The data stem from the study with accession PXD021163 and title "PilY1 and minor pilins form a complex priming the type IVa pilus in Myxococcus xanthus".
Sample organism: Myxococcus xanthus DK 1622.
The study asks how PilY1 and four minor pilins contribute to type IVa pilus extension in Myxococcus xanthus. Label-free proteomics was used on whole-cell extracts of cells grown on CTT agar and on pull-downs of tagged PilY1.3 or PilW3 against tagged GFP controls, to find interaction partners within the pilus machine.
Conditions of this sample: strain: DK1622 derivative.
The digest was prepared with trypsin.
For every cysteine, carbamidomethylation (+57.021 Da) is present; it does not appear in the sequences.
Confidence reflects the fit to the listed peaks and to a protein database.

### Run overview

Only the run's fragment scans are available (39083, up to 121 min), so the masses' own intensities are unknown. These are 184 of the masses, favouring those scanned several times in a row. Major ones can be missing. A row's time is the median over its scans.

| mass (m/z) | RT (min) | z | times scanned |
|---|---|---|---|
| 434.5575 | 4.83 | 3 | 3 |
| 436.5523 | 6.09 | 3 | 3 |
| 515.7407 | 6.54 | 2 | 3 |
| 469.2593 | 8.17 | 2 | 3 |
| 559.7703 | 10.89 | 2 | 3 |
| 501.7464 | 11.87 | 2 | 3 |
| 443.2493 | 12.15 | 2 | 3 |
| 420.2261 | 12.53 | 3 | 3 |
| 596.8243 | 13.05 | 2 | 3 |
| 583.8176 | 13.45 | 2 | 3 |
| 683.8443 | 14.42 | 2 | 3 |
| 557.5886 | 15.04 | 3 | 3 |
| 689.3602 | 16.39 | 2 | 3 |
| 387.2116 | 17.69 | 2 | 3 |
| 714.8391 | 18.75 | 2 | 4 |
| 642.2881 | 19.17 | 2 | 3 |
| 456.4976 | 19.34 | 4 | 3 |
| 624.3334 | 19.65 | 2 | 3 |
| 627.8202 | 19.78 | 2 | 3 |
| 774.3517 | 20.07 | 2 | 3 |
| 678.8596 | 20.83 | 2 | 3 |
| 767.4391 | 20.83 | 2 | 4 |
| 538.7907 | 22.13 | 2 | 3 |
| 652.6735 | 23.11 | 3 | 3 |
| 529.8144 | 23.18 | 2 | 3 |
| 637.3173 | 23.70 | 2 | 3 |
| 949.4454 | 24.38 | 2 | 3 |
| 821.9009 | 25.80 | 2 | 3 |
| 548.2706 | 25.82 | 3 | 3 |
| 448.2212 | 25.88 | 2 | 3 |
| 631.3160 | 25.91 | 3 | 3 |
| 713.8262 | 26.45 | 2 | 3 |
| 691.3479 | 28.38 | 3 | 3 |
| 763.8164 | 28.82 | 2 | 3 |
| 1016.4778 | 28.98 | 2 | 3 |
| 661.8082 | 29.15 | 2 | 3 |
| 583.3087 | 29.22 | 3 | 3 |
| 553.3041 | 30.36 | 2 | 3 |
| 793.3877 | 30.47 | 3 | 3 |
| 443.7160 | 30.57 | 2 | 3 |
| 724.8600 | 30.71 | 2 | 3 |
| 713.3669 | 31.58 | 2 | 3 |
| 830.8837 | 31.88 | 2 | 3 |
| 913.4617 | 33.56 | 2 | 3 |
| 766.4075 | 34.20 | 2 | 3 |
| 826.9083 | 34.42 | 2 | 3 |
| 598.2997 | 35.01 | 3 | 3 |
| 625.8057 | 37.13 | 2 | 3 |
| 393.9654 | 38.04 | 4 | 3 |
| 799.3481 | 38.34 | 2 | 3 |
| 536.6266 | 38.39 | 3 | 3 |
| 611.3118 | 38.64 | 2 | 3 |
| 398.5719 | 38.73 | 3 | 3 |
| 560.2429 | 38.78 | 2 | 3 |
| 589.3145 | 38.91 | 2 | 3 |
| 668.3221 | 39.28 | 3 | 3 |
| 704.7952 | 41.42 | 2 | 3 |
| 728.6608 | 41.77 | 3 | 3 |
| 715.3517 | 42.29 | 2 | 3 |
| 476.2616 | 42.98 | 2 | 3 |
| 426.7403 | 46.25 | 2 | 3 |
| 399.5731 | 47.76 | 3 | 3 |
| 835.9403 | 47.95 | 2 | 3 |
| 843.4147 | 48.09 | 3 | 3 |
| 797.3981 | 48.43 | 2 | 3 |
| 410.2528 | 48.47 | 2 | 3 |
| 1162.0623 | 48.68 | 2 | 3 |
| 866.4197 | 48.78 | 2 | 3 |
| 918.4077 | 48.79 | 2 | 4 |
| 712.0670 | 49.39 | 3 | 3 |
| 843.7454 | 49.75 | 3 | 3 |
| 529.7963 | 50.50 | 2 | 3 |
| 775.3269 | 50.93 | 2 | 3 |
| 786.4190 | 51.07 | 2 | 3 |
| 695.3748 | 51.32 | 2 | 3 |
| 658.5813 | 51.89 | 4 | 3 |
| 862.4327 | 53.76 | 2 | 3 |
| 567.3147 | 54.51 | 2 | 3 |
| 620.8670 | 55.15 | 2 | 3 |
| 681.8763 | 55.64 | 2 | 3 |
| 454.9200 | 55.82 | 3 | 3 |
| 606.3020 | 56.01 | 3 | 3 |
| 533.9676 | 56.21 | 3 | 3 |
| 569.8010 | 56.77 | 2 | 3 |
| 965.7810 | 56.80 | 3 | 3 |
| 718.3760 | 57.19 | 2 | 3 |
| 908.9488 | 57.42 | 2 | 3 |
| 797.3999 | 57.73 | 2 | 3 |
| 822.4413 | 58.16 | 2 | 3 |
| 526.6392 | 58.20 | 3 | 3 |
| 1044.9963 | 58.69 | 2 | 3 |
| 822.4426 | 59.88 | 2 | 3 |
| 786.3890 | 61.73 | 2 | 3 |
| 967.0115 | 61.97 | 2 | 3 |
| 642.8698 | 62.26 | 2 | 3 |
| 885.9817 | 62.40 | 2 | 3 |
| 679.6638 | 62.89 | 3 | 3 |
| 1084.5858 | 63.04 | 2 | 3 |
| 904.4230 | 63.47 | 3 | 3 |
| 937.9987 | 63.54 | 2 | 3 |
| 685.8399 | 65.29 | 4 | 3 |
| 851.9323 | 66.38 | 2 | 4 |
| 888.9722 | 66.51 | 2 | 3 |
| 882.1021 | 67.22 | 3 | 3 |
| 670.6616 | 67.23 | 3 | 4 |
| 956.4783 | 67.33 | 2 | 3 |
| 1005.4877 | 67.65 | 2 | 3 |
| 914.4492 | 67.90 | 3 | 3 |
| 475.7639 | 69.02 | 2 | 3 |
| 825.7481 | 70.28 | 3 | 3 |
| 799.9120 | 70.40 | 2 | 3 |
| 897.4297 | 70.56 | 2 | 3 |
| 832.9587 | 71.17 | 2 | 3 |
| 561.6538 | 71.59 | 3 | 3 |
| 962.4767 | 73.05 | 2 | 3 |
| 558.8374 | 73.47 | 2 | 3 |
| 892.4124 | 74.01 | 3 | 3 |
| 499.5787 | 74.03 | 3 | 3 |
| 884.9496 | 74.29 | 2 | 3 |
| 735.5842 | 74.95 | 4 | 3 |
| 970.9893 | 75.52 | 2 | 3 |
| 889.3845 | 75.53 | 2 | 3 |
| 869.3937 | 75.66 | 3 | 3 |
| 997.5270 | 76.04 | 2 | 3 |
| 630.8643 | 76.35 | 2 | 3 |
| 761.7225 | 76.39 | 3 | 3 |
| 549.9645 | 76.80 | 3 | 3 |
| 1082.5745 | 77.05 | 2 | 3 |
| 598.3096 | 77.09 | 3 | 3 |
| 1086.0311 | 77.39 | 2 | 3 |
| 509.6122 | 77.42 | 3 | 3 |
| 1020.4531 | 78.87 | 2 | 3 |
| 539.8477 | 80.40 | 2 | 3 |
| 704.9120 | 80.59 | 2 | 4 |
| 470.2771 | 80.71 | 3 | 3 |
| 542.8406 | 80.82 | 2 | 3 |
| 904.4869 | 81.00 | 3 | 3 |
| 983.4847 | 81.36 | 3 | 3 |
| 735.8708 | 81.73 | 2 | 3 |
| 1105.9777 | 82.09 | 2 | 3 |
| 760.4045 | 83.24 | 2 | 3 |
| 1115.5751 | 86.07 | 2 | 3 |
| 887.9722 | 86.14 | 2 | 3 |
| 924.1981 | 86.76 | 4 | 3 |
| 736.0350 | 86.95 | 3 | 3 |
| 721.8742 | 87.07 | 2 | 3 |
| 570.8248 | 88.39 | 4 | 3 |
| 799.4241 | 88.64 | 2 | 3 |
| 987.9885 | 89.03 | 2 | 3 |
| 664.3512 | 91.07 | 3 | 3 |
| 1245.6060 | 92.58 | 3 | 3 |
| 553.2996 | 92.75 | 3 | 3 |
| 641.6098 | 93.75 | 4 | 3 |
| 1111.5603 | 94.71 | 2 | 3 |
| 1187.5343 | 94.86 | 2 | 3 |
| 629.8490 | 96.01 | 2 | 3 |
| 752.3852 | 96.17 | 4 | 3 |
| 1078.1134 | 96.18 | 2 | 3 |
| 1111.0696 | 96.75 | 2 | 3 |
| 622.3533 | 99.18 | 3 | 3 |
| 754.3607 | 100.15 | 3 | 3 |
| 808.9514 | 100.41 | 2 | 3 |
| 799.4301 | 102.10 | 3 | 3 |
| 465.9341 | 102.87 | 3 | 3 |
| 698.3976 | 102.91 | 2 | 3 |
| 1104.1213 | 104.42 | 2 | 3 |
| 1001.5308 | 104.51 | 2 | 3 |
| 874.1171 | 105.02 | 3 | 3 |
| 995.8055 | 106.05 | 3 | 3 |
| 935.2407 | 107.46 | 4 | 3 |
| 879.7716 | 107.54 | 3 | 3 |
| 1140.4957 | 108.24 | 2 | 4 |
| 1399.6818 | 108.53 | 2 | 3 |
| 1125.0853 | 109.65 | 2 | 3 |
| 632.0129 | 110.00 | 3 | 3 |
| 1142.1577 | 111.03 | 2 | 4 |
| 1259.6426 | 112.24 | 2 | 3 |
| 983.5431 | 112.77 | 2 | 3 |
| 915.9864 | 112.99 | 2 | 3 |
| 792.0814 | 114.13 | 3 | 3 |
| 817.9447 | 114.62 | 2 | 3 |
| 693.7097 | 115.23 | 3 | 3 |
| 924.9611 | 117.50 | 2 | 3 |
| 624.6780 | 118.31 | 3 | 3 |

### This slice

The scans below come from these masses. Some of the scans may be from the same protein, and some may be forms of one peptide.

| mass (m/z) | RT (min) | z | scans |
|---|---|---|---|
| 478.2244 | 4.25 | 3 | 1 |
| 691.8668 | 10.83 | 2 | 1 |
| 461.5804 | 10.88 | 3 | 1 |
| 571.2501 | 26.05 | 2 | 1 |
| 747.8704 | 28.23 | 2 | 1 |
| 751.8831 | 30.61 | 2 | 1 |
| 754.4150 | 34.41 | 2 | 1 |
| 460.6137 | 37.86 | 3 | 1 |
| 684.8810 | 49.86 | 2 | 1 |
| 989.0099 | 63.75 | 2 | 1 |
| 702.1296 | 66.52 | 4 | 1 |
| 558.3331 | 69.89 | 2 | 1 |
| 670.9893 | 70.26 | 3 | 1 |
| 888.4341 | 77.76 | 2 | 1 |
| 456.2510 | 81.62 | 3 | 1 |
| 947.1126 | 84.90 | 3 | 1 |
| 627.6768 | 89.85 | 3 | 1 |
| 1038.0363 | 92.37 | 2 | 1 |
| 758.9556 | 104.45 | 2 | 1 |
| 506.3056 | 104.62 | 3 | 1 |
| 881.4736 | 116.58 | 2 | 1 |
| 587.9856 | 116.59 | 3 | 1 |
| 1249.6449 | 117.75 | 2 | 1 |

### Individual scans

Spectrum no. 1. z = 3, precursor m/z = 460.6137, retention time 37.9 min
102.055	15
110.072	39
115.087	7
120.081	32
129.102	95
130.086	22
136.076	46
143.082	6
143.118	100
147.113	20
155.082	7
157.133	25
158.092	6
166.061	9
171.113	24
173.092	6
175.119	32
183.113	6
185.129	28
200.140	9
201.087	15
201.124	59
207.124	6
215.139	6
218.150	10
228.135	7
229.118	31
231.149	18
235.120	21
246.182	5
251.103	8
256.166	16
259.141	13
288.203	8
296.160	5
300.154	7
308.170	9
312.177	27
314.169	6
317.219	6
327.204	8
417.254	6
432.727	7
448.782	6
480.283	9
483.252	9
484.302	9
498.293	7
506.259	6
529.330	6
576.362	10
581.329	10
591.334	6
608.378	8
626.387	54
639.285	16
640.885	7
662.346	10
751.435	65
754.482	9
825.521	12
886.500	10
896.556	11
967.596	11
Assigned peaks:
ion	m/z
y1	147.113
y2	218.150
y5	529.330
y6	626.387
y7	754.482
y8	825.521
y9	896.556
y9^2	448.782
y10	967.596
y10^2	484.302
y12^2	576.362
y13^2	640.885
b2	229.118
b3	300.154
y1-H2O	129.102
y1-NH3	130.086
y2-H2O	200.140
y5-H2O^2	256.166
y6-H2O	608.378
a2	201.124
internal-EAL-H2O	296.160
internal-EAL	314.169
internal-ALAA	327.204
internal-PPLTA	480.283
imm E	102.055
Peptide: VEALAAAKPPLTAK - 0.99
From: tRNA nucleotidyltransferase/poly(A) polymerase family protein (MXAN_3498, Q1D6N1)

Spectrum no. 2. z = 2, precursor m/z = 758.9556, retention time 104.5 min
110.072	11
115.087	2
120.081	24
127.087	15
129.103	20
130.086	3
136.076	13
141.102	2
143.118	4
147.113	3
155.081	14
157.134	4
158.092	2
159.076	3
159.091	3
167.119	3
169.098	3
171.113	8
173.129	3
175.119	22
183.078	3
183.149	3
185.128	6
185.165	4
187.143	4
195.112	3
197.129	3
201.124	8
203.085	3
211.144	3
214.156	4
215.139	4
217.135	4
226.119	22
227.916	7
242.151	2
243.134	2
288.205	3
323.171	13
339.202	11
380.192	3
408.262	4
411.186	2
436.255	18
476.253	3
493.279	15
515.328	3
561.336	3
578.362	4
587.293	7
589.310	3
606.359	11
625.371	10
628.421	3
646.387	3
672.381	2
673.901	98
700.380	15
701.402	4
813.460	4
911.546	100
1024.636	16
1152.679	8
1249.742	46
Assigned peaks:
ion	m/z
y1	175.119
y5	515.328
y6	701.402
y8	911.546
y9	1024.636
y10	1152.679
y11	1249.742
y11^2	625.371
y12^2	673.901
b2	171.113
b5	493.279
b6	606.359
y1-NH3	158.092
b5-NH3	476.253
a2	143.118
a6	578.362
internal-GP-CO	127.087
internal-GP	155.081
internal-PP-CO	167.119
internal-LP-CO	183.149
internal-PP	195.112
internal-LP	211.144
internal-QL-CO	214.156
internal-PQ	226.119
internal-QL	242.151
internal-PPQ	323.171
internal-PQL	339.202
internal-GPPQ	380.192
internal-PPQL	436.255
imm W	159.091
Peptide: LGPPQLPLWAAVVR - 0.99
From: tRNA nucleotidyltransferase/poly(A) polymerase family protein (MXAN_3498, Q1D6N1)

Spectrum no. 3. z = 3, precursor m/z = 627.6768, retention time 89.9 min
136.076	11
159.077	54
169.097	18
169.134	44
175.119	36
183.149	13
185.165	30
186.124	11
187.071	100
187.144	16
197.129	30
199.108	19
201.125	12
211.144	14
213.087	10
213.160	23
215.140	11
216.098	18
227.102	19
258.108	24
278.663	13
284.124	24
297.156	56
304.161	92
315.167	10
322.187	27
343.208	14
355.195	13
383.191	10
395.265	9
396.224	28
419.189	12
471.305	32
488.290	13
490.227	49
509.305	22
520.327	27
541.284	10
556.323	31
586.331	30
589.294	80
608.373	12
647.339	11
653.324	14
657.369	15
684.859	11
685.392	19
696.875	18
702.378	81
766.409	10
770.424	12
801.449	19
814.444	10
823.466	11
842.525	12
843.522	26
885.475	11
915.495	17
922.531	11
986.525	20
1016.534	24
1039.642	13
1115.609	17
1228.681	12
Assigned peaks:
ion	m/z
y1	175.119
y2	304.161
y3	419.189
y4	490.227
y5	589.294
y6	702.378
y7	801.449
y8	915.495
y9	1016.534
y10	1115.609
y11	1228.681
b2	187.071
b3	258.108
b7	653.324
b8	766.409
a2	159.077
internal-AP	169.097
internal-VL-CO	185.165
internal-VT	201.125
internal-VL	213.160
internal-TN	216.098
internal-PAQ	297.156
internal-VTN	315.167
internal-PAQV	396.224
internal-PAQVL	509.305
internal-PAQVLV	608.373
Peptide: DAAPAQVLVTNVLVADER - 0.99
From: TPR domain protein (MXAN_1948, Q1DAY7)

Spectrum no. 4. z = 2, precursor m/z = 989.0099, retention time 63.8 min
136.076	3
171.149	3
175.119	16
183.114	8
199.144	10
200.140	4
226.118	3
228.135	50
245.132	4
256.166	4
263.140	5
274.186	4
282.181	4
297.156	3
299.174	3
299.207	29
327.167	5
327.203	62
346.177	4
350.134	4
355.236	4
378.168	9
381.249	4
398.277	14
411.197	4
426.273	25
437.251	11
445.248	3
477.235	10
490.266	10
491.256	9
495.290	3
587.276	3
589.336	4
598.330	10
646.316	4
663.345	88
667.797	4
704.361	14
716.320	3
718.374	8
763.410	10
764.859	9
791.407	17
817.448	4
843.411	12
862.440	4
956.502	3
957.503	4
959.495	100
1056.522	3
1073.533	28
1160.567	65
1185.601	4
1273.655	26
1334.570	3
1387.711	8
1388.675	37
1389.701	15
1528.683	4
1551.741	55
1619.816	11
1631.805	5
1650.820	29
Assigned peaks:
ion	m/z
y1	175.119
y2	274.186
y3	437.251
y5	663.345
y6	791.407
y7	862.440
y8	959.495
y9	1073.533
y10	1160.567
y11	1273.655
y12	1388.675
y13	1551.741
y14	1650.820
b3	228.135
b4	327.203
b5	426.273
b6	589.336
b7	704.361
b8	817.448
y5-NH3	646.316
y9-NH3	1056.522
a3	200.140
a4	299.207
a5	398.277
internal-VV-CO	171.149
internal-VV	199.144
internal-QP	226.118
internal-GVV	256.166
internal-VY	263.140
internal-PAQ	297.156
internal-GVVV	355.236
internal-VYD	378.168
internal-NPAQ	411.197
internal-VVYD	477.235
imm Y	136.076
Peptide: AGVVVYDISNPAQPEYVR - 0.99
From: Lipoprotein (MXAN_5293, Q1D1M8)

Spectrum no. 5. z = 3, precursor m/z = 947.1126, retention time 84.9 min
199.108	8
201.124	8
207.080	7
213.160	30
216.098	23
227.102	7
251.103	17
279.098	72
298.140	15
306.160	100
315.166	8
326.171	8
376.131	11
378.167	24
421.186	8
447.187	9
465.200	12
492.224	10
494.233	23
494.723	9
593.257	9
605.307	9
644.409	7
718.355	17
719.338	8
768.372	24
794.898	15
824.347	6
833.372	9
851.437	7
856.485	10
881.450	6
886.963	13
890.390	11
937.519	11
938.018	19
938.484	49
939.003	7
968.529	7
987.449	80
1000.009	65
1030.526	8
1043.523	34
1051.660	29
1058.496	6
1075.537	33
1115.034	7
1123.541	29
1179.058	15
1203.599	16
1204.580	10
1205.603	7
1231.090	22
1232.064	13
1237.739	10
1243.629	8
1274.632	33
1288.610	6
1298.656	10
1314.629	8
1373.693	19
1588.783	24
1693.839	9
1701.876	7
Assigned peaks:
ion	m/z
y2	306.160
y3	421.186
y4	492.224
y5	605.307
y6	768.372
y7	881.450
y8	938.484
y9	1075.537
y10	1203.599
y11	1274.632
y12	1373.693
y14	1588.783
y14^2	794.898
y15	1701.876
y15^2	851.437
y16^2	886.963
y18^2	1000.009
y19^2	1043.523
y20^2	1123.541
y22^2	1231.090
b2	279.098
b3	378.167
b4	465.200
b5	593.257
y20-NH3^2	1115.034
y21-NH3^2	1179.058
b4-H2O	447.187
a2	251.103
internal-PE-CO	199.108
internal-LS	201.124
internal-SQ	216.098
internal-PE	227.102
internal-PEA	298.140
internal-VSQ	315.166
internal-SQC	376.131
Peptide: YDVSQCSPEALSQVAQHGIYLADMR via the M+1 peak - 0.99
From: Lipoprotein (MXAN_5293, Q1D1M8)

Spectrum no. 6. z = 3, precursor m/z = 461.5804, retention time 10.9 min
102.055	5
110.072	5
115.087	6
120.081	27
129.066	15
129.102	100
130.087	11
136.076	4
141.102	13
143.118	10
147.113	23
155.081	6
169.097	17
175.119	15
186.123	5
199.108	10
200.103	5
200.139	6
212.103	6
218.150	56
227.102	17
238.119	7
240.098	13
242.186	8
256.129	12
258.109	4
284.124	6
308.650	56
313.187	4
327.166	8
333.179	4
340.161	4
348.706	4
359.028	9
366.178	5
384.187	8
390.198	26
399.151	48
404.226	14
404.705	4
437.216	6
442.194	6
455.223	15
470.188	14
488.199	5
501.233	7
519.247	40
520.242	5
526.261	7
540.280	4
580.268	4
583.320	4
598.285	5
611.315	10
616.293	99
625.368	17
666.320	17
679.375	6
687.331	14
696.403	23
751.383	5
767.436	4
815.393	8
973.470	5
Assigned peaks:
ion	m/z
y1	147.113
y2	218.150
y3	333.179
y4	390.198
y6	616.293
y6^2	308.650
y7	687.331
y9	815.393
b2	242.186
b7	625.368
b7^2	313.187
b8	696.403
b8^2	348.706
b9	767.436
y1-H2O	129.102
y1-NH3	130.087
y2-H2O	200.139
y5-H2O	501.233
y6-H2O	598.285
b8-NH3	679.375
internal-AG	129.066
internal-PA-CO	141.102
internal-PA	169.097
internal-PE-CO	199.108
internal-AGA	200.103
internal-PE	227.102
internal-PAS-H2O	238.119
internal-PAS	256.129
internal-PEG	284.124
internal-PASA	327.166
internal-PASAG	384.187
internal-PEGD	399.151
internal-PASAGA	455.223
internal-PEGDA	470.188
imm E	102.055
Peptide: LKPASAGAAPEGDAK - 0.99
From: TPR domain protein (MXAN_1948, Q1DAY7)

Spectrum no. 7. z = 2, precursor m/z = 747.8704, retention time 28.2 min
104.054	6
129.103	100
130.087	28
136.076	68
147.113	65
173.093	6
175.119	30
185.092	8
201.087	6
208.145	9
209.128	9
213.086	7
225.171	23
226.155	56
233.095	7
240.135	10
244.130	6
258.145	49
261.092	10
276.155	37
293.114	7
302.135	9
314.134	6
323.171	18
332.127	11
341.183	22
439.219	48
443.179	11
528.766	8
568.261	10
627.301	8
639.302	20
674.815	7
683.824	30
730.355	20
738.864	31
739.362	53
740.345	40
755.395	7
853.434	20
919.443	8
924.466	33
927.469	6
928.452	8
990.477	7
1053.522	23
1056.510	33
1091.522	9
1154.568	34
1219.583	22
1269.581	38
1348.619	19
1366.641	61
Assigned peaks:
ion	m/z
y1	147.113
y2	276.155
y3	439.219
y4	568.261
y5	639.302
y6	740.345
y7	853.434
y8	924.466
y9	1053.522
y10	1154.568
y11	1269.581
y12	1366.641
y12^2	683.824
b2	226.155
b3	341.183
b7	755.395
b9	927.469
b10	1056.510
b10^2	528.766
b11	1219.583
b12	1348.619
b12^2	674.815
y1-H2O	129.103
y1-NH3	130.087
y2-H2O	258.145
b2-H2O	208.145
b2-NH3	209.128
b3-H2O	323.171
parent-H2O^2	738.864
parent-NH3^2	739.362
internal-TA	173.093
internal-PD-CO	185.092
internal-EA	201.087
internal-PD	213.086
internal-EY	293.114
internal-TEA	302.135
internal-PDT	314.134
internal-PDTE	443.179
internal-PDTEAL	627.301
imm Y	136.076
Peptide: KPDTEALTAEYEK - 0.99
From: TPR domain protein (MXAN_1948, Q1DAY7)

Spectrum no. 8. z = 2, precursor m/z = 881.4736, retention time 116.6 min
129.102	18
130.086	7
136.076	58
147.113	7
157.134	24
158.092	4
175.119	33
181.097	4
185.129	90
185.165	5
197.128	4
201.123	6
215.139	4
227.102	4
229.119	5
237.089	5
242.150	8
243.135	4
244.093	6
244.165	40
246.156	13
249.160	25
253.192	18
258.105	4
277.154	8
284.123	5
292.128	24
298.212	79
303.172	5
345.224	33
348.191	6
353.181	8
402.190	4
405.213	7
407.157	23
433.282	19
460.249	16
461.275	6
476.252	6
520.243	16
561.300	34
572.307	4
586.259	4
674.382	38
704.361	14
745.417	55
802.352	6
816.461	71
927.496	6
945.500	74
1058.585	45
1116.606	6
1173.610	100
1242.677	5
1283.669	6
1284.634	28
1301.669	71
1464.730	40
Assigned peaks:
ion	m/z
y1	175.119
y2	246.156
y3	345.224
y4	460.249
y5	561.300
y6	674.382
y7	745.417
y8	816.461
y9	945.500
y10	1058.585
y11	1173.610
y12	1301.669
y13	1464.730
b2	185.129
b3	298.212
b4	461.275
b6	704.361
y1-NH3	158.092
y9-H2O	927.496
y12-H2O	1283.669
y12-NH3	1284.634
b5-NH3	572.307
a2	157.134
a4	433.282
internal-LT-H2O	197.128
internal-DL-CO	201.123
internal-LT	215.139
internal-DL	229.119
internal-LE	243.135
internal-QD	244.093
internal-LY-CO	249.160
internal-LY	277.154
internal-YQ	292.128
internal-ALY	348.191
internal-LYQ	405.213
internal-YQD	407.157
internal-ALYQ	476.252
internal-LYQD	520.243
imm Y	136.076
Peptide: LALYQDLEAALTDVAR - 0.99
From: TPR domain protein (MXAN_1948, Q1DAY7)

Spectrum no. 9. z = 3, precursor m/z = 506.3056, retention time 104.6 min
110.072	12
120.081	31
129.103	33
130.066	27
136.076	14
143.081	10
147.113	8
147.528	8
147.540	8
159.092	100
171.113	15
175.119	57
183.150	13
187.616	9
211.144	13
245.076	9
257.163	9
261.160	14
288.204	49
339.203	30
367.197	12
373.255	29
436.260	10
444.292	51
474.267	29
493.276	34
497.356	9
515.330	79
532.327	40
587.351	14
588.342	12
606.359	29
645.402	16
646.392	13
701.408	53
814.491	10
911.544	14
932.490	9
The same neutral mass as scan 2, at another charge and at about the same time. Recurring here: scan 2's b2, b5, b6, y1, y5, y6 and y8.
Assigned peaks:
ion	m/z
y1	175.119
y3	373.255
y4	444.292
y5	515.330
y6	701.408
y7	814.491
y8	911.544
b2	171.113
b5	493.276
b6	606.359
y2-NH3	257.163
internal-AA	143.081
internal-LP-CO	183.150
internal-LP	211.144
internal-PQL	339.203
internal-PPQLPL	646.392
imm W	159.092
Peptide: LGPPQLPLWAAVVR - 0.99
From: tRNA nucleotidyltransferase/poly(A) polymerase family protein (MXAN_3498, Q1D6N1)

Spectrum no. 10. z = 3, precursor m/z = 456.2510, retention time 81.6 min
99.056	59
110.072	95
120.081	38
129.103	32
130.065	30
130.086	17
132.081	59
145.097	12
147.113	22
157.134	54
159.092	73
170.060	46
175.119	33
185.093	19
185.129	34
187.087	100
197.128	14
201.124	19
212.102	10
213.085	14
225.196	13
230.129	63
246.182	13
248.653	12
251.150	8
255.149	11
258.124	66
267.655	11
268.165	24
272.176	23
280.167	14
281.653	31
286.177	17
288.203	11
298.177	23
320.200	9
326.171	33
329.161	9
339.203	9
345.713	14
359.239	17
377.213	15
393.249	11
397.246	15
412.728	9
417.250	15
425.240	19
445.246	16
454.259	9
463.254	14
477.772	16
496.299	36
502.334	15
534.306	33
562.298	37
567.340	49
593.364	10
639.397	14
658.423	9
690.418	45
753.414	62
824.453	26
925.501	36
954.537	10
Assigned peaks:
ion	m/z
y1	175.119
y2	288.203
y3	359.239
y4	496.299
y4^2	248.653
y5	567.340
y6	753.414
y6^2	377.213
y7	824.453
y7^2	412.728
y8	925.501
y8^2	463.254
b2	258.124
b3	329.161
a2	230.129
internal-ALT-H2O	268.165
internal-ALT	286.177
imm H	110.072
imm W	159.092
Peptide: AWALTAWAHALR - 0.99
From: TPR domain protein (MXAN_1948, Q1DAY7)

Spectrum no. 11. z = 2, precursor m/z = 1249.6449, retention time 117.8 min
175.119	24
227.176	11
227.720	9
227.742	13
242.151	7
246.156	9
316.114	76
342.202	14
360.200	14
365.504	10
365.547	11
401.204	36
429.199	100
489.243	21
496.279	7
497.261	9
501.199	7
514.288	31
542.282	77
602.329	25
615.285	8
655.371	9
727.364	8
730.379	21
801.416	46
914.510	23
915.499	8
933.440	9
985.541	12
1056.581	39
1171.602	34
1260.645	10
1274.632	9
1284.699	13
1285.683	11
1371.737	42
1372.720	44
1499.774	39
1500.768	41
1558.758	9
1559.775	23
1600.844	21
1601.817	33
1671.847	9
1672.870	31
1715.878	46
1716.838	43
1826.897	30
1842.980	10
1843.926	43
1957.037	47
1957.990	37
Assigned peaks:
ion	m/z
y1	175.119
y2	246.156
y3	360.200
y4	489.243
y5	602.329
y6	730.379
y7	801.416
y8	914.510
y9	985.541
y10	1056.581
y11	1171.602
y12	1284.699
y13	1371.737
y15	1499.774
y16	1600.844
y17	1715.878
y18	1843.926
y19	1957.037
b3	316.114
b4	429.199
b5	542.282
b6	655.371
y18-NH3	1826.897
a4	401.204
a5	514.288
internal-LI	227.176
internal-IQ	242.151
internal-DLI	342.202
y15 iso1	1500.768
Peptide: AEDLIIQDTGASLDAALAQLENAR - 0.99
From: TPR domain protein (MXAN_1948, Q1DAY7)

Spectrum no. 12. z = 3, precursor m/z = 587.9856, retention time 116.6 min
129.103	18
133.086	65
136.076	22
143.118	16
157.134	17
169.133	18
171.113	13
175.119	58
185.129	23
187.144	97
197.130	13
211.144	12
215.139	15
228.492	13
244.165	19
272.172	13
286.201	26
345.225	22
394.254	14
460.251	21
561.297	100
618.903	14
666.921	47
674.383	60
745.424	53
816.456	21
Same neutral mass as scan 8, in a different charge state and at about the same time. The peaks in common include that scan's b2, y1, y3, y4, y5, y6, y7 and y8.
Assigned peaks:
ion	m/z
y1	175.119
y3	345.225
y4	460.251
y5	561.297
y6	674.383
y7	745.424
y8	816.456
b2	185.129
a2	157.134
internal-VA-CO	143.118
internal-VA	171.113
internal-LT-CO	187.144
internal-LT-H2O	197.130
internal-LT	215.139
imm Y	136.076
Peptide: LALYQDLEAALTDVAR - 0.99
From: TPR domain protein (MXAN_1948, Q1DAY7)

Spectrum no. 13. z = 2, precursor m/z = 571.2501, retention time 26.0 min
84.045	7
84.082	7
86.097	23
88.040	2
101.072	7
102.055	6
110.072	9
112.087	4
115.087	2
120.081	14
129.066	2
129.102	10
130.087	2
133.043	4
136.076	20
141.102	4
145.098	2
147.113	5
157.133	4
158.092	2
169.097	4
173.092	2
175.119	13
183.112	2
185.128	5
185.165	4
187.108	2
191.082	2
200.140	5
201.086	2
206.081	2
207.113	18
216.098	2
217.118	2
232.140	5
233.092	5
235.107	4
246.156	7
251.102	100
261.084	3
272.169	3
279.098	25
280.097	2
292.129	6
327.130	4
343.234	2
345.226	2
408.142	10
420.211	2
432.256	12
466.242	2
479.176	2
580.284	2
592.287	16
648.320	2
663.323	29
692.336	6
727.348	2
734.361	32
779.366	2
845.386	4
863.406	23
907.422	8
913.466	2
Assigned peaks:
ion	m/z
y1	175.119
y2	232.140
y3	345.226
y4	432.256
y5	592.287
y6	663.323
y7	734.361
y8	863.406
b2	279.098
b3	408.142
b4	479.176
y1-NH3	158.092
y8-H2O	845.386
b2-H2O	261.084
a1	88.040
a2	251.102
internal-EA-CO	173.092
internal-EA	201.086
imm E-H2O	84.045
imm L/I	86.097
imm E	102.055
imm R-NH3	112.087
imm C(cam)	133.043
imm Y	136.076
Peptide: DYEAACSLGR - 0.99
From: TPR domain protein (MXAN_1948, Q1DAY7)

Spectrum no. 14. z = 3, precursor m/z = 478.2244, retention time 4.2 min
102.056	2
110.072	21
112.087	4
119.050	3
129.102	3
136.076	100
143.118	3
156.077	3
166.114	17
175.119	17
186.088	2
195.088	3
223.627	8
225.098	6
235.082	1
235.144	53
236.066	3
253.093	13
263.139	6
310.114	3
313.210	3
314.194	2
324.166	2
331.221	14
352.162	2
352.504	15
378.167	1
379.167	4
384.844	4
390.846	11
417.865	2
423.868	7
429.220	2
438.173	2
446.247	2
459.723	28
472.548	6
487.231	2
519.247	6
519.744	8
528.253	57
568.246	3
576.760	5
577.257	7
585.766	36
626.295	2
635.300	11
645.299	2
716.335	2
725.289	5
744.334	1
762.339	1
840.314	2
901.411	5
Assigned peaks:
ion	m/z
y1	175.119
y2	331.221
y2^2	166.114
y3	446.247
y3^2	223.627
y8^2	459.723
y9^2	528.253
y9^3	352.504
y10^2	585.766
y10^3	390.846
y11^2	635.300
y11^3	423.868
b2	263.139
b3	378.167
y2-H2O	313.210
y2-NH3	314.194
y3-NH3	429.220
y5-NH3	645.299
y6-NH3	716.335
y8-NH3	901.411
y9-H2O^2	519.247
y9-NH3^2	519.744
y10-H2O^2	576.760
y10-NH3^2	577.257
y11-H2O^2	626.295
a2	235.144
parent-NH3^3	472.548
internal-GQ	186.088
internal-HG	195.088
internal-DH-CO	225.098
internal-DH	253.093
internal-DHG	310.114
internal-VDH	352.162
internal-DHGQ	438.173
imm E	102.056
imm H	110.072
imm R-NH3	112.087
imm Y	136.076
Peptide: YVDHGQASEDRR - 0.99
From: TPR domain protein (MXAN_1948, Q1DAY7)

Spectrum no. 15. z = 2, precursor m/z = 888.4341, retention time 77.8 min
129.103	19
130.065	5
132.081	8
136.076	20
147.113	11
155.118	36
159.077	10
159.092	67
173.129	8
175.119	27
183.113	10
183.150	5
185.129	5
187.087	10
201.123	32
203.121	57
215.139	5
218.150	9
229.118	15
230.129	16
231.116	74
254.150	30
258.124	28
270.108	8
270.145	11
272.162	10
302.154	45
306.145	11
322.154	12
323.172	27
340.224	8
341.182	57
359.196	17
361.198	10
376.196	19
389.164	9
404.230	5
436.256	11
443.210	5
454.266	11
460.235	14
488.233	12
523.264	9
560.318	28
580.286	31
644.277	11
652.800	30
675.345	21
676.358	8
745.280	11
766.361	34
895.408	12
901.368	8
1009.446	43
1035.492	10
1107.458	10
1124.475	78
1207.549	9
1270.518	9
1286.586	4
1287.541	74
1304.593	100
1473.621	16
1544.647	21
Assigned peaks:
ion	m/z
y1	147.113
y2	218.150
y3	404.230
y5	560.318
y6	675.345
y9	1035.492
y11	1207.549
y12	1304.593
y12^2	652.800
b2	159.077
b3	272.162
b4	359.196
y1-H2O	129.103
y2-NH3	201.123
y12-H2O	1286.586
y12-NH3^2	644.277
b3-H2O	254.150
b4-H2O	341.182
b5-H2O	454.266
internal-PGD	270.108
imm W	159.092
Peptide: ASISLPGDSSWN[+0.9840]GVWAK - 0.99
From: Lipoprotein (MXAN_5293, Q1D1M8)

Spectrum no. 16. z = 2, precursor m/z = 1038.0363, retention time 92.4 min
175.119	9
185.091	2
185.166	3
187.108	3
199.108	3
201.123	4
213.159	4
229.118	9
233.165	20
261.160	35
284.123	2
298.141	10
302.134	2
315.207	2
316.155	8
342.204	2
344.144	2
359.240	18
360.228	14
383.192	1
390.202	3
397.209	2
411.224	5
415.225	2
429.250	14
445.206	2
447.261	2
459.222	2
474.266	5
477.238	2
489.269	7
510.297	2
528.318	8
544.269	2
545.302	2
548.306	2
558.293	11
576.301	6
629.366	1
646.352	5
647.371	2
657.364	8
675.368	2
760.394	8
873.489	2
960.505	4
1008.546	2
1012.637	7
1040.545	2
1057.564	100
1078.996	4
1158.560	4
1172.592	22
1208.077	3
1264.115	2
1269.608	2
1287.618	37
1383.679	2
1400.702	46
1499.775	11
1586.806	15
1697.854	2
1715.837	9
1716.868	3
Assigned peaks:
ion	m/z
y1	175.119
y3	359.240
y4	474.266
y5	545.302
y6	646.352
y7	760.394
y9	960.505
y10	1057.564
y11	1172.592
y12	1287.618
y13	1400.702
y14	1499.775
y15	1586.806
y16	1715.837
b2	261.160
b3	360.228
b4	489.269
b5	576.301
b6	675.368
y10-NH3	1040.545
y12-H2O	1269.608
y13-NH3	1383.679
b5-H2O	558.293
b6-H2O	657.364
a2	233.165
a5	548.306
internal-PS	185.091
internal-LV-CO	185.166
internal-SV	187.108
internal-SL	201.123
internal-LV	213.159
internal-VE	229.118
internal-LVE	342.204
internal-LDD	344.144
Peptide: FLVESVLDDPSLNTADALR - 0.99
From: tRNA nucleotidyltransferase/poly(A) polymerase family protein (MXAN_3498, Q1D6N1)

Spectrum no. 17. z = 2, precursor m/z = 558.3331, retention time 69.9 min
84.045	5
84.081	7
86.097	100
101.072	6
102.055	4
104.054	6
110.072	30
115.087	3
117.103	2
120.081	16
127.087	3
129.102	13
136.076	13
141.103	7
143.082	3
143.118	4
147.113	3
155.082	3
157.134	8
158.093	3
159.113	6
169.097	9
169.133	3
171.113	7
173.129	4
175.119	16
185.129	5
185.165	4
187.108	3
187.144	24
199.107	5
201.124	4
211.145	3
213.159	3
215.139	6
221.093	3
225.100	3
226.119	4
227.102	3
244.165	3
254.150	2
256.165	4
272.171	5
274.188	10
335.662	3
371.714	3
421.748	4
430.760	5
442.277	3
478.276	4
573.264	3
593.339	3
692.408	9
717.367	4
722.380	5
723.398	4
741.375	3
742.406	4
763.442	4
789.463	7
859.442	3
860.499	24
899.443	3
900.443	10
Assigned peaks:
ion	m/z
y1	175.119
y4	478.276
y6	692.408
y7	763.442
y8	860.499
y8^2	430.760
b2	143.082
b3	256.165
y1-NH3	158.093
y8-H2O^2	421.748
a2	115.087
internal-PA-CO	141.103
internal-LG-CO	143.118
internal-AI-CO	157.134
internal-PA	169.097
internal-LG	171.113
internal-AI	185.129
internal-TL-CO	187.144
internal-IP	211.145
internal-TL	215.139
imm L/I	86.097
imm F	120.081
Peptide: AAIPATLGVFR - 0.99
From: tRNA nucleotidyltransferase/poly(A) polymerase family protein (MXAN_3498, Q1D6N1)

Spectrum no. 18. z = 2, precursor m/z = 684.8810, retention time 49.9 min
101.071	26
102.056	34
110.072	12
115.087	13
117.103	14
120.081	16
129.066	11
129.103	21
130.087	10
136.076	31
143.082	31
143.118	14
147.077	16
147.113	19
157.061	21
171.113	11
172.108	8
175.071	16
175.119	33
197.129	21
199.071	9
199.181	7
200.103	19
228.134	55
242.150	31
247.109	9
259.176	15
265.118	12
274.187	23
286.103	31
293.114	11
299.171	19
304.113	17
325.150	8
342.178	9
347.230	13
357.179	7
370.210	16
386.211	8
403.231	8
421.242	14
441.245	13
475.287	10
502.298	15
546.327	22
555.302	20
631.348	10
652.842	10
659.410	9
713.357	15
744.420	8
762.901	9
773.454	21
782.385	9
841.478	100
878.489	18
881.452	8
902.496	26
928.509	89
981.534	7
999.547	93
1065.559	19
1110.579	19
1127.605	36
Assigned peaks:
ion	m/z
y1	175.119
y2	274.187
y3	403.231
y4	502.298
y6	744.420
y7	841.478
y7^2	421.242
y8	928.509
y9	999.547
y10	1127.605
b2	143.082
b3	242.150
b4	370.210
b5	441.245
y9-H2O	981.534
y10-NH3	1110.579
y10-H2O^2	555.302
a2	115.087
internal-AV-CO	143.118
internal-AV	171.113
internal-QA-CO	172.108
internal-QA	200.103
internal-VQ	228.134
internal-AVQ	299.171
imm Q	101.071
imm E	102.056
Peptide: AAVQASPLEVEVR - 0.99
From: tRNA nucleotidyltransferase/poly(A) polymerase family protein (MXAN_3498, Q1D6N1)
Probably mixed in: SSEYENLAQSLK/2 at m/z 684.84, with y1 147.113, b2 175.071, b3 304.113, y3 347.230, y4 475.287, y5 546.327, y6 659.410, y7 773.454, y8 902.496, y9 1065.559

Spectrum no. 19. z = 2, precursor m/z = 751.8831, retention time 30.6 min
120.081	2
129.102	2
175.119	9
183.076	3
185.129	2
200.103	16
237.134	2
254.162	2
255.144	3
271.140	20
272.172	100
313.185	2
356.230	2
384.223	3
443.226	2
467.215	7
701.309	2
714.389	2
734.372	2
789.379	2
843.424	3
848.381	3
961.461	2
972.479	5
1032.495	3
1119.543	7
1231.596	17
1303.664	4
Assigned peaks:
ion	m/z
y1	175.119
y2	272.172
y6	714.389
y8	972.479
y9	1119.543
y11	1303.664
b2	200.103
b3	271.140
b4	384.223
b7	789.379
b11	1231.596
y2-H2O	254.162
y2-NH3	255.144
b2-NH3	183.076
a4	356.230
internal-AL	185.129
internal-QAL	313.185
internal-AQKD	443.226
imm F	120.081
Peptide: AQALFEEAQKDPR - 0.99
From: TPR domain protein (MXAN_1948, Q1DAY7)

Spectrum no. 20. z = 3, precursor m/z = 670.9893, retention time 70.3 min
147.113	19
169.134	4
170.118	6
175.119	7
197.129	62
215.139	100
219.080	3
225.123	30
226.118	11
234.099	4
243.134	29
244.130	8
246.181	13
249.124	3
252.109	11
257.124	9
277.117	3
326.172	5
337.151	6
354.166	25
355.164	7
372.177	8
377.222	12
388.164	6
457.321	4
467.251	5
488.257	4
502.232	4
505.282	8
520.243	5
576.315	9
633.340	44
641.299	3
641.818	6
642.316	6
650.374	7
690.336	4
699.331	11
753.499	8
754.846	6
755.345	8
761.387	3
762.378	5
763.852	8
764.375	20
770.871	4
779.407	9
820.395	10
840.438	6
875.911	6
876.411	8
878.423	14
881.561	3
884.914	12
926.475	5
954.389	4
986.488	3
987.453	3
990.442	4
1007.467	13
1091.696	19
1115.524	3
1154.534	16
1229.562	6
Assigned peaks:
ion	m/z
y1	147.113
y2	246.181
y3	377.222
y4	505.282
y5	576.315
y6	633.340
y7	764.375
y8	878.423
y9	1007.467
y10	1154.534
y11^2	641.818
b2	243.134
b3	372.177
y4-NH3	488.257
y9-NH3	990.442
y13-NH3^2	754.846
y15-NH3^2	875.911
b2-H2O	225.123
b3-H2O	354.166
b4-H2O	467.251
b8-NH3	986.488
b9-NH3	1115.524
b10-NH3	1229.562
a2	215.139
internal-FE-CO	249.124
internal-GAQ	257.124
internal-FE	277.117
internal-MGAQ	388.164
y11^2 iso1	642.316
y13-NH3^2 iso1	755.345
y15-NH3^2 iso1	876.411
Peptide: EIELENKFENMGAQMVK via the M+1 peak - 0.90
From: Chaperonin GroEL 2 (groEL2, Q1D2S1)

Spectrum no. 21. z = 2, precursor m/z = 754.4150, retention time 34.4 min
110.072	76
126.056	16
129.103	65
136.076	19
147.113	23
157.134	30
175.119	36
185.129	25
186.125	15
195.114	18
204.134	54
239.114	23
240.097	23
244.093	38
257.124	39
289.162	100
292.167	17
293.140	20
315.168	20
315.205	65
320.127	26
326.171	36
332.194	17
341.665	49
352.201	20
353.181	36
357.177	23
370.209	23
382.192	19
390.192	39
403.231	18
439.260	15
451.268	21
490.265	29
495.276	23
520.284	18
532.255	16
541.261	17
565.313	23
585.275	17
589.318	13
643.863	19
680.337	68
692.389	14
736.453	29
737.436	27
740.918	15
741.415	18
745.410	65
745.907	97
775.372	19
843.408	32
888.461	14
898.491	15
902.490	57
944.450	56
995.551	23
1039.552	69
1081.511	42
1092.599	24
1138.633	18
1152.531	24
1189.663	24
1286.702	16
Assigned peaks:
ion	m/z
y1	147.113
y2	204.134
y3	332.194
y4	403.231
y5	490.265
y9	902.490
y10	1039.552
y10^2	520.284
y11	1138.633
b2	257.124
b3	370.209
y1-H2O	129.103
y2-H2O	186.125
y3-NH3	315.168
b2-H2O	239.114
b2-NH3	240.097
b3-H2O	352.201
b3-NH3	353.181
b4-H2O	451.268
b5-NH3	589.318
b7-NH3	775.372
b8-NH3	888.461
b12-H2O	1286.702
parent-H2O^2	745.410
parent-NH3^2	745.907
imm H	110.072
Peptide: QQLVHGELLSAQGK - 0.99
From: TPR domain protein (MXAN_1948, Q1DAY7)
Probably mixed in: ATM[+15.9949]APPPPPPPPPPPPASSSKPK/3 at m/z 753.73, with b3 320.127, b6 585.275, y10 995.551, y11 1092.599, y12 1189.663

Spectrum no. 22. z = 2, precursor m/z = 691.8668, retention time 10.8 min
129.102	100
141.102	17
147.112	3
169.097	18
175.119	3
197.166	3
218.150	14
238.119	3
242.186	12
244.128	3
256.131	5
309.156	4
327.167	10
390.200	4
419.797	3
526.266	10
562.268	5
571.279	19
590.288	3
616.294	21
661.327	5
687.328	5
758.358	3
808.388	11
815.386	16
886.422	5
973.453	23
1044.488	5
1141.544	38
Same neutral mass as scan 6, at another charge and at about the same time. Recurring here: scan 6's b2, y1, y2, y4, y6, y7 and y9.
Assigned peaks:
ion	m/z
y1	147.112
y2	218.150
y4	390.200
y6	616.294
y7	687.328
y8	758.358
y9	815.386
y10	886.422
y11	973.453
y12	1044.488
y13	1141.544
y13^2	571.279
b2	242.186
y1-H2O	129.102
y13-H2O^2	562.268
internal-PA-CO	141.102
internal-PA	169.097
internal-PASA	327.167
Peptide: LKPASAGAAPEGDAK - 0.99
From: TPR domain protein (MXAN_1948, Q1DAY7)

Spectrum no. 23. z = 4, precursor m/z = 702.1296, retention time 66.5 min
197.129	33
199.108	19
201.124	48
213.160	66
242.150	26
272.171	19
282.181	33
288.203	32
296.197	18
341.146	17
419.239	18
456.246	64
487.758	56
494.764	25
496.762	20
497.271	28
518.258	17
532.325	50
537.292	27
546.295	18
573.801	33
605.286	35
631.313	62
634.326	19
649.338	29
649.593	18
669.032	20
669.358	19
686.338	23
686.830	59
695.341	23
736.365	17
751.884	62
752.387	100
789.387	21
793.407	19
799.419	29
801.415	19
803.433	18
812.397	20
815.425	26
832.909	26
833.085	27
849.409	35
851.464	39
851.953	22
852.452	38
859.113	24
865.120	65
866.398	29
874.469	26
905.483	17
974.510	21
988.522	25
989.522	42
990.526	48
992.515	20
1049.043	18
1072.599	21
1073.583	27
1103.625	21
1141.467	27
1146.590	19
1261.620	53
Assigned peaks:
ion	m/z
y6	752.387
y7	851.464
y8	988.522
y8^2	494.764
y10	1146.590
y10^2	573.801
y11	1261.620
y11^2	631.313
y12^2	695.341
y13^2	751.884
y14^2	801.415
y15^2	851.953
y19^2	1049.043
y24^3	865.120
b2	213.160
b11	1103.625
y12-H2O^2	686.338
y12-NH3^2	686.830
internal-VLQN[+0.9840]	456.246
internal-PTGIQ	497.271
y15^2 iso1	852.452
Peptide: VIPTGIQHGTVTVLQN[+0.9840]GTHVEVTTFR - 0.90
From: tRNA nucleotidyltransferase/poly(A) polymerase family protein (MXAN_3498, Q1D6N1)

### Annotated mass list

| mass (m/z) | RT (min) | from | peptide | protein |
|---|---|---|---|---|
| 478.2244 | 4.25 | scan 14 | YVDHGQASEDRR | TPR domain protein (Q1DAY7) |
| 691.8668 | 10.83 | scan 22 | LKPASAGAAPEGDAK | TPR domain protein (Q1DAY7) |
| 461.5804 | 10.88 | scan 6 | LKPASAGAAPEGDAK | TPR domain protein (Q1DAY7) |
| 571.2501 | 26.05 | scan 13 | DYEAACSLGR | TPR domain protein (Q1DAY7) |
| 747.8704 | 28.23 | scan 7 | KPDTEALTAEYEK | TPR domain protein (Q1DAY7) |
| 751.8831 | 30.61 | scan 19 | AQALFEEAQKDPR | TPR domain protein (Q1DAY7) |
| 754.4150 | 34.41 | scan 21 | QQLVHGELLSAQGK | TPR domain protein (Q1DAY7) |
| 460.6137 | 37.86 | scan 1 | VEALAAAKPPLTAK | tRNA nucleotidyltransferase/poly(A) polymerase family protein (Q1D6N1) |
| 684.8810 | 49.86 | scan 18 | AAVQASPLEVEVR | tRNA nucleotidyltransferase/poly(A) polymerase family protein (Q1D6N1) |
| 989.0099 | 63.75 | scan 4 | AGVVVYDISNPAQPEYVR | Lipoprotein (Q1D1M8) |
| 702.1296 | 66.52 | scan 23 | VIPTGIQHGTVTVLQN[+0.9840]GTHVEVTTFR | tRNA nucleotidyltransferase/poly(A) polymerase family protein (Q1D6N1) |
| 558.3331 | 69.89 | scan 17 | AAIPATLGVFR | tRNA nucleotidyltransferase/poly(A) polymerase family protein (Q1D6N1) |
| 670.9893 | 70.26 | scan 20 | EIELENKFENMGAQMVK via the M+1 peak | groEL2 |
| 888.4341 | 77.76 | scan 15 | ASISLPGDSSWN[+0.9840]GVWAK | Lipoprotein (Q1D1M8) |
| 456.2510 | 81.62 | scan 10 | AWALTAWAHALR | TPR domain protein (Q1DAY7) |
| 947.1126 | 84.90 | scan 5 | YDVSQCSPEALSQVAQHGIYLADMR via the M+1 peak | Lipoprotein (Q1D1M8) |
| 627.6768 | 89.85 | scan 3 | DAAPAQVLVTNVLVADER | TPR domain protein (Q1DAY7) |
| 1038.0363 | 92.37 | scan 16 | FLVESVLDDPSLNTADALR | tRNA nucleotidyltransferase/poly(A) polymerase family protein (Q1D6N1) |
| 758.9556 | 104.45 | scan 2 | LGPPQLPLWAAVVR | tRNA nucleotidyltransferase/poly(A) polymerase family protein (Q1D6N1) |
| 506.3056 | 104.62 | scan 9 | LGPPQLPLWAAVVR | tRNA nucleotidyltransferase/poly(A) polymerase family protein (Q1D6N1) |
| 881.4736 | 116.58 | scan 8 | LALYQDLEAALTDVAR | TPR domain protein (Q1DAY7) |
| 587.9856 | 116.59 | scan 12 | LALYQDLEAALTDVAR | TPR domain protein (Q1DAY7) |
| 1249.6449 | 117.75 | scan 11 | AEDLIIQDTGASLDAALAQLENAR | TPR domain protein (Q1DAY7) |

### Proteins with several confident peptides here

- Scans 1, 2, 9, 16, 17, 18 and 23: 6 peptides of tRNA nucleotidyltransferase/poly(A) polymerase family protein (MXAN_3498, Q1D6N1). These scans cover residues 65-90, 185-195, 248-260, 318-331, 352-365 and 392-410 of its 422 residues.
- Scans 3, 6, 7, 8, 10, 11, 12, 13, 14, 19, 21 and 22: 10 peptides of TPR domain protein (MXAN_1948, Q1DAY7). These scans cover residues 377-391, 621-633, 692-715, 724-747, 760-777, 873-888, 903-916 and 1085-1107 of its 1426 residues.
- Scans 4, 5 and 15: 3 peptides of Lipoprotein (MXAN_5293, Q1D1M8). These scans cover residues 99-123, 288-304 and 315-332 of its 561 residues.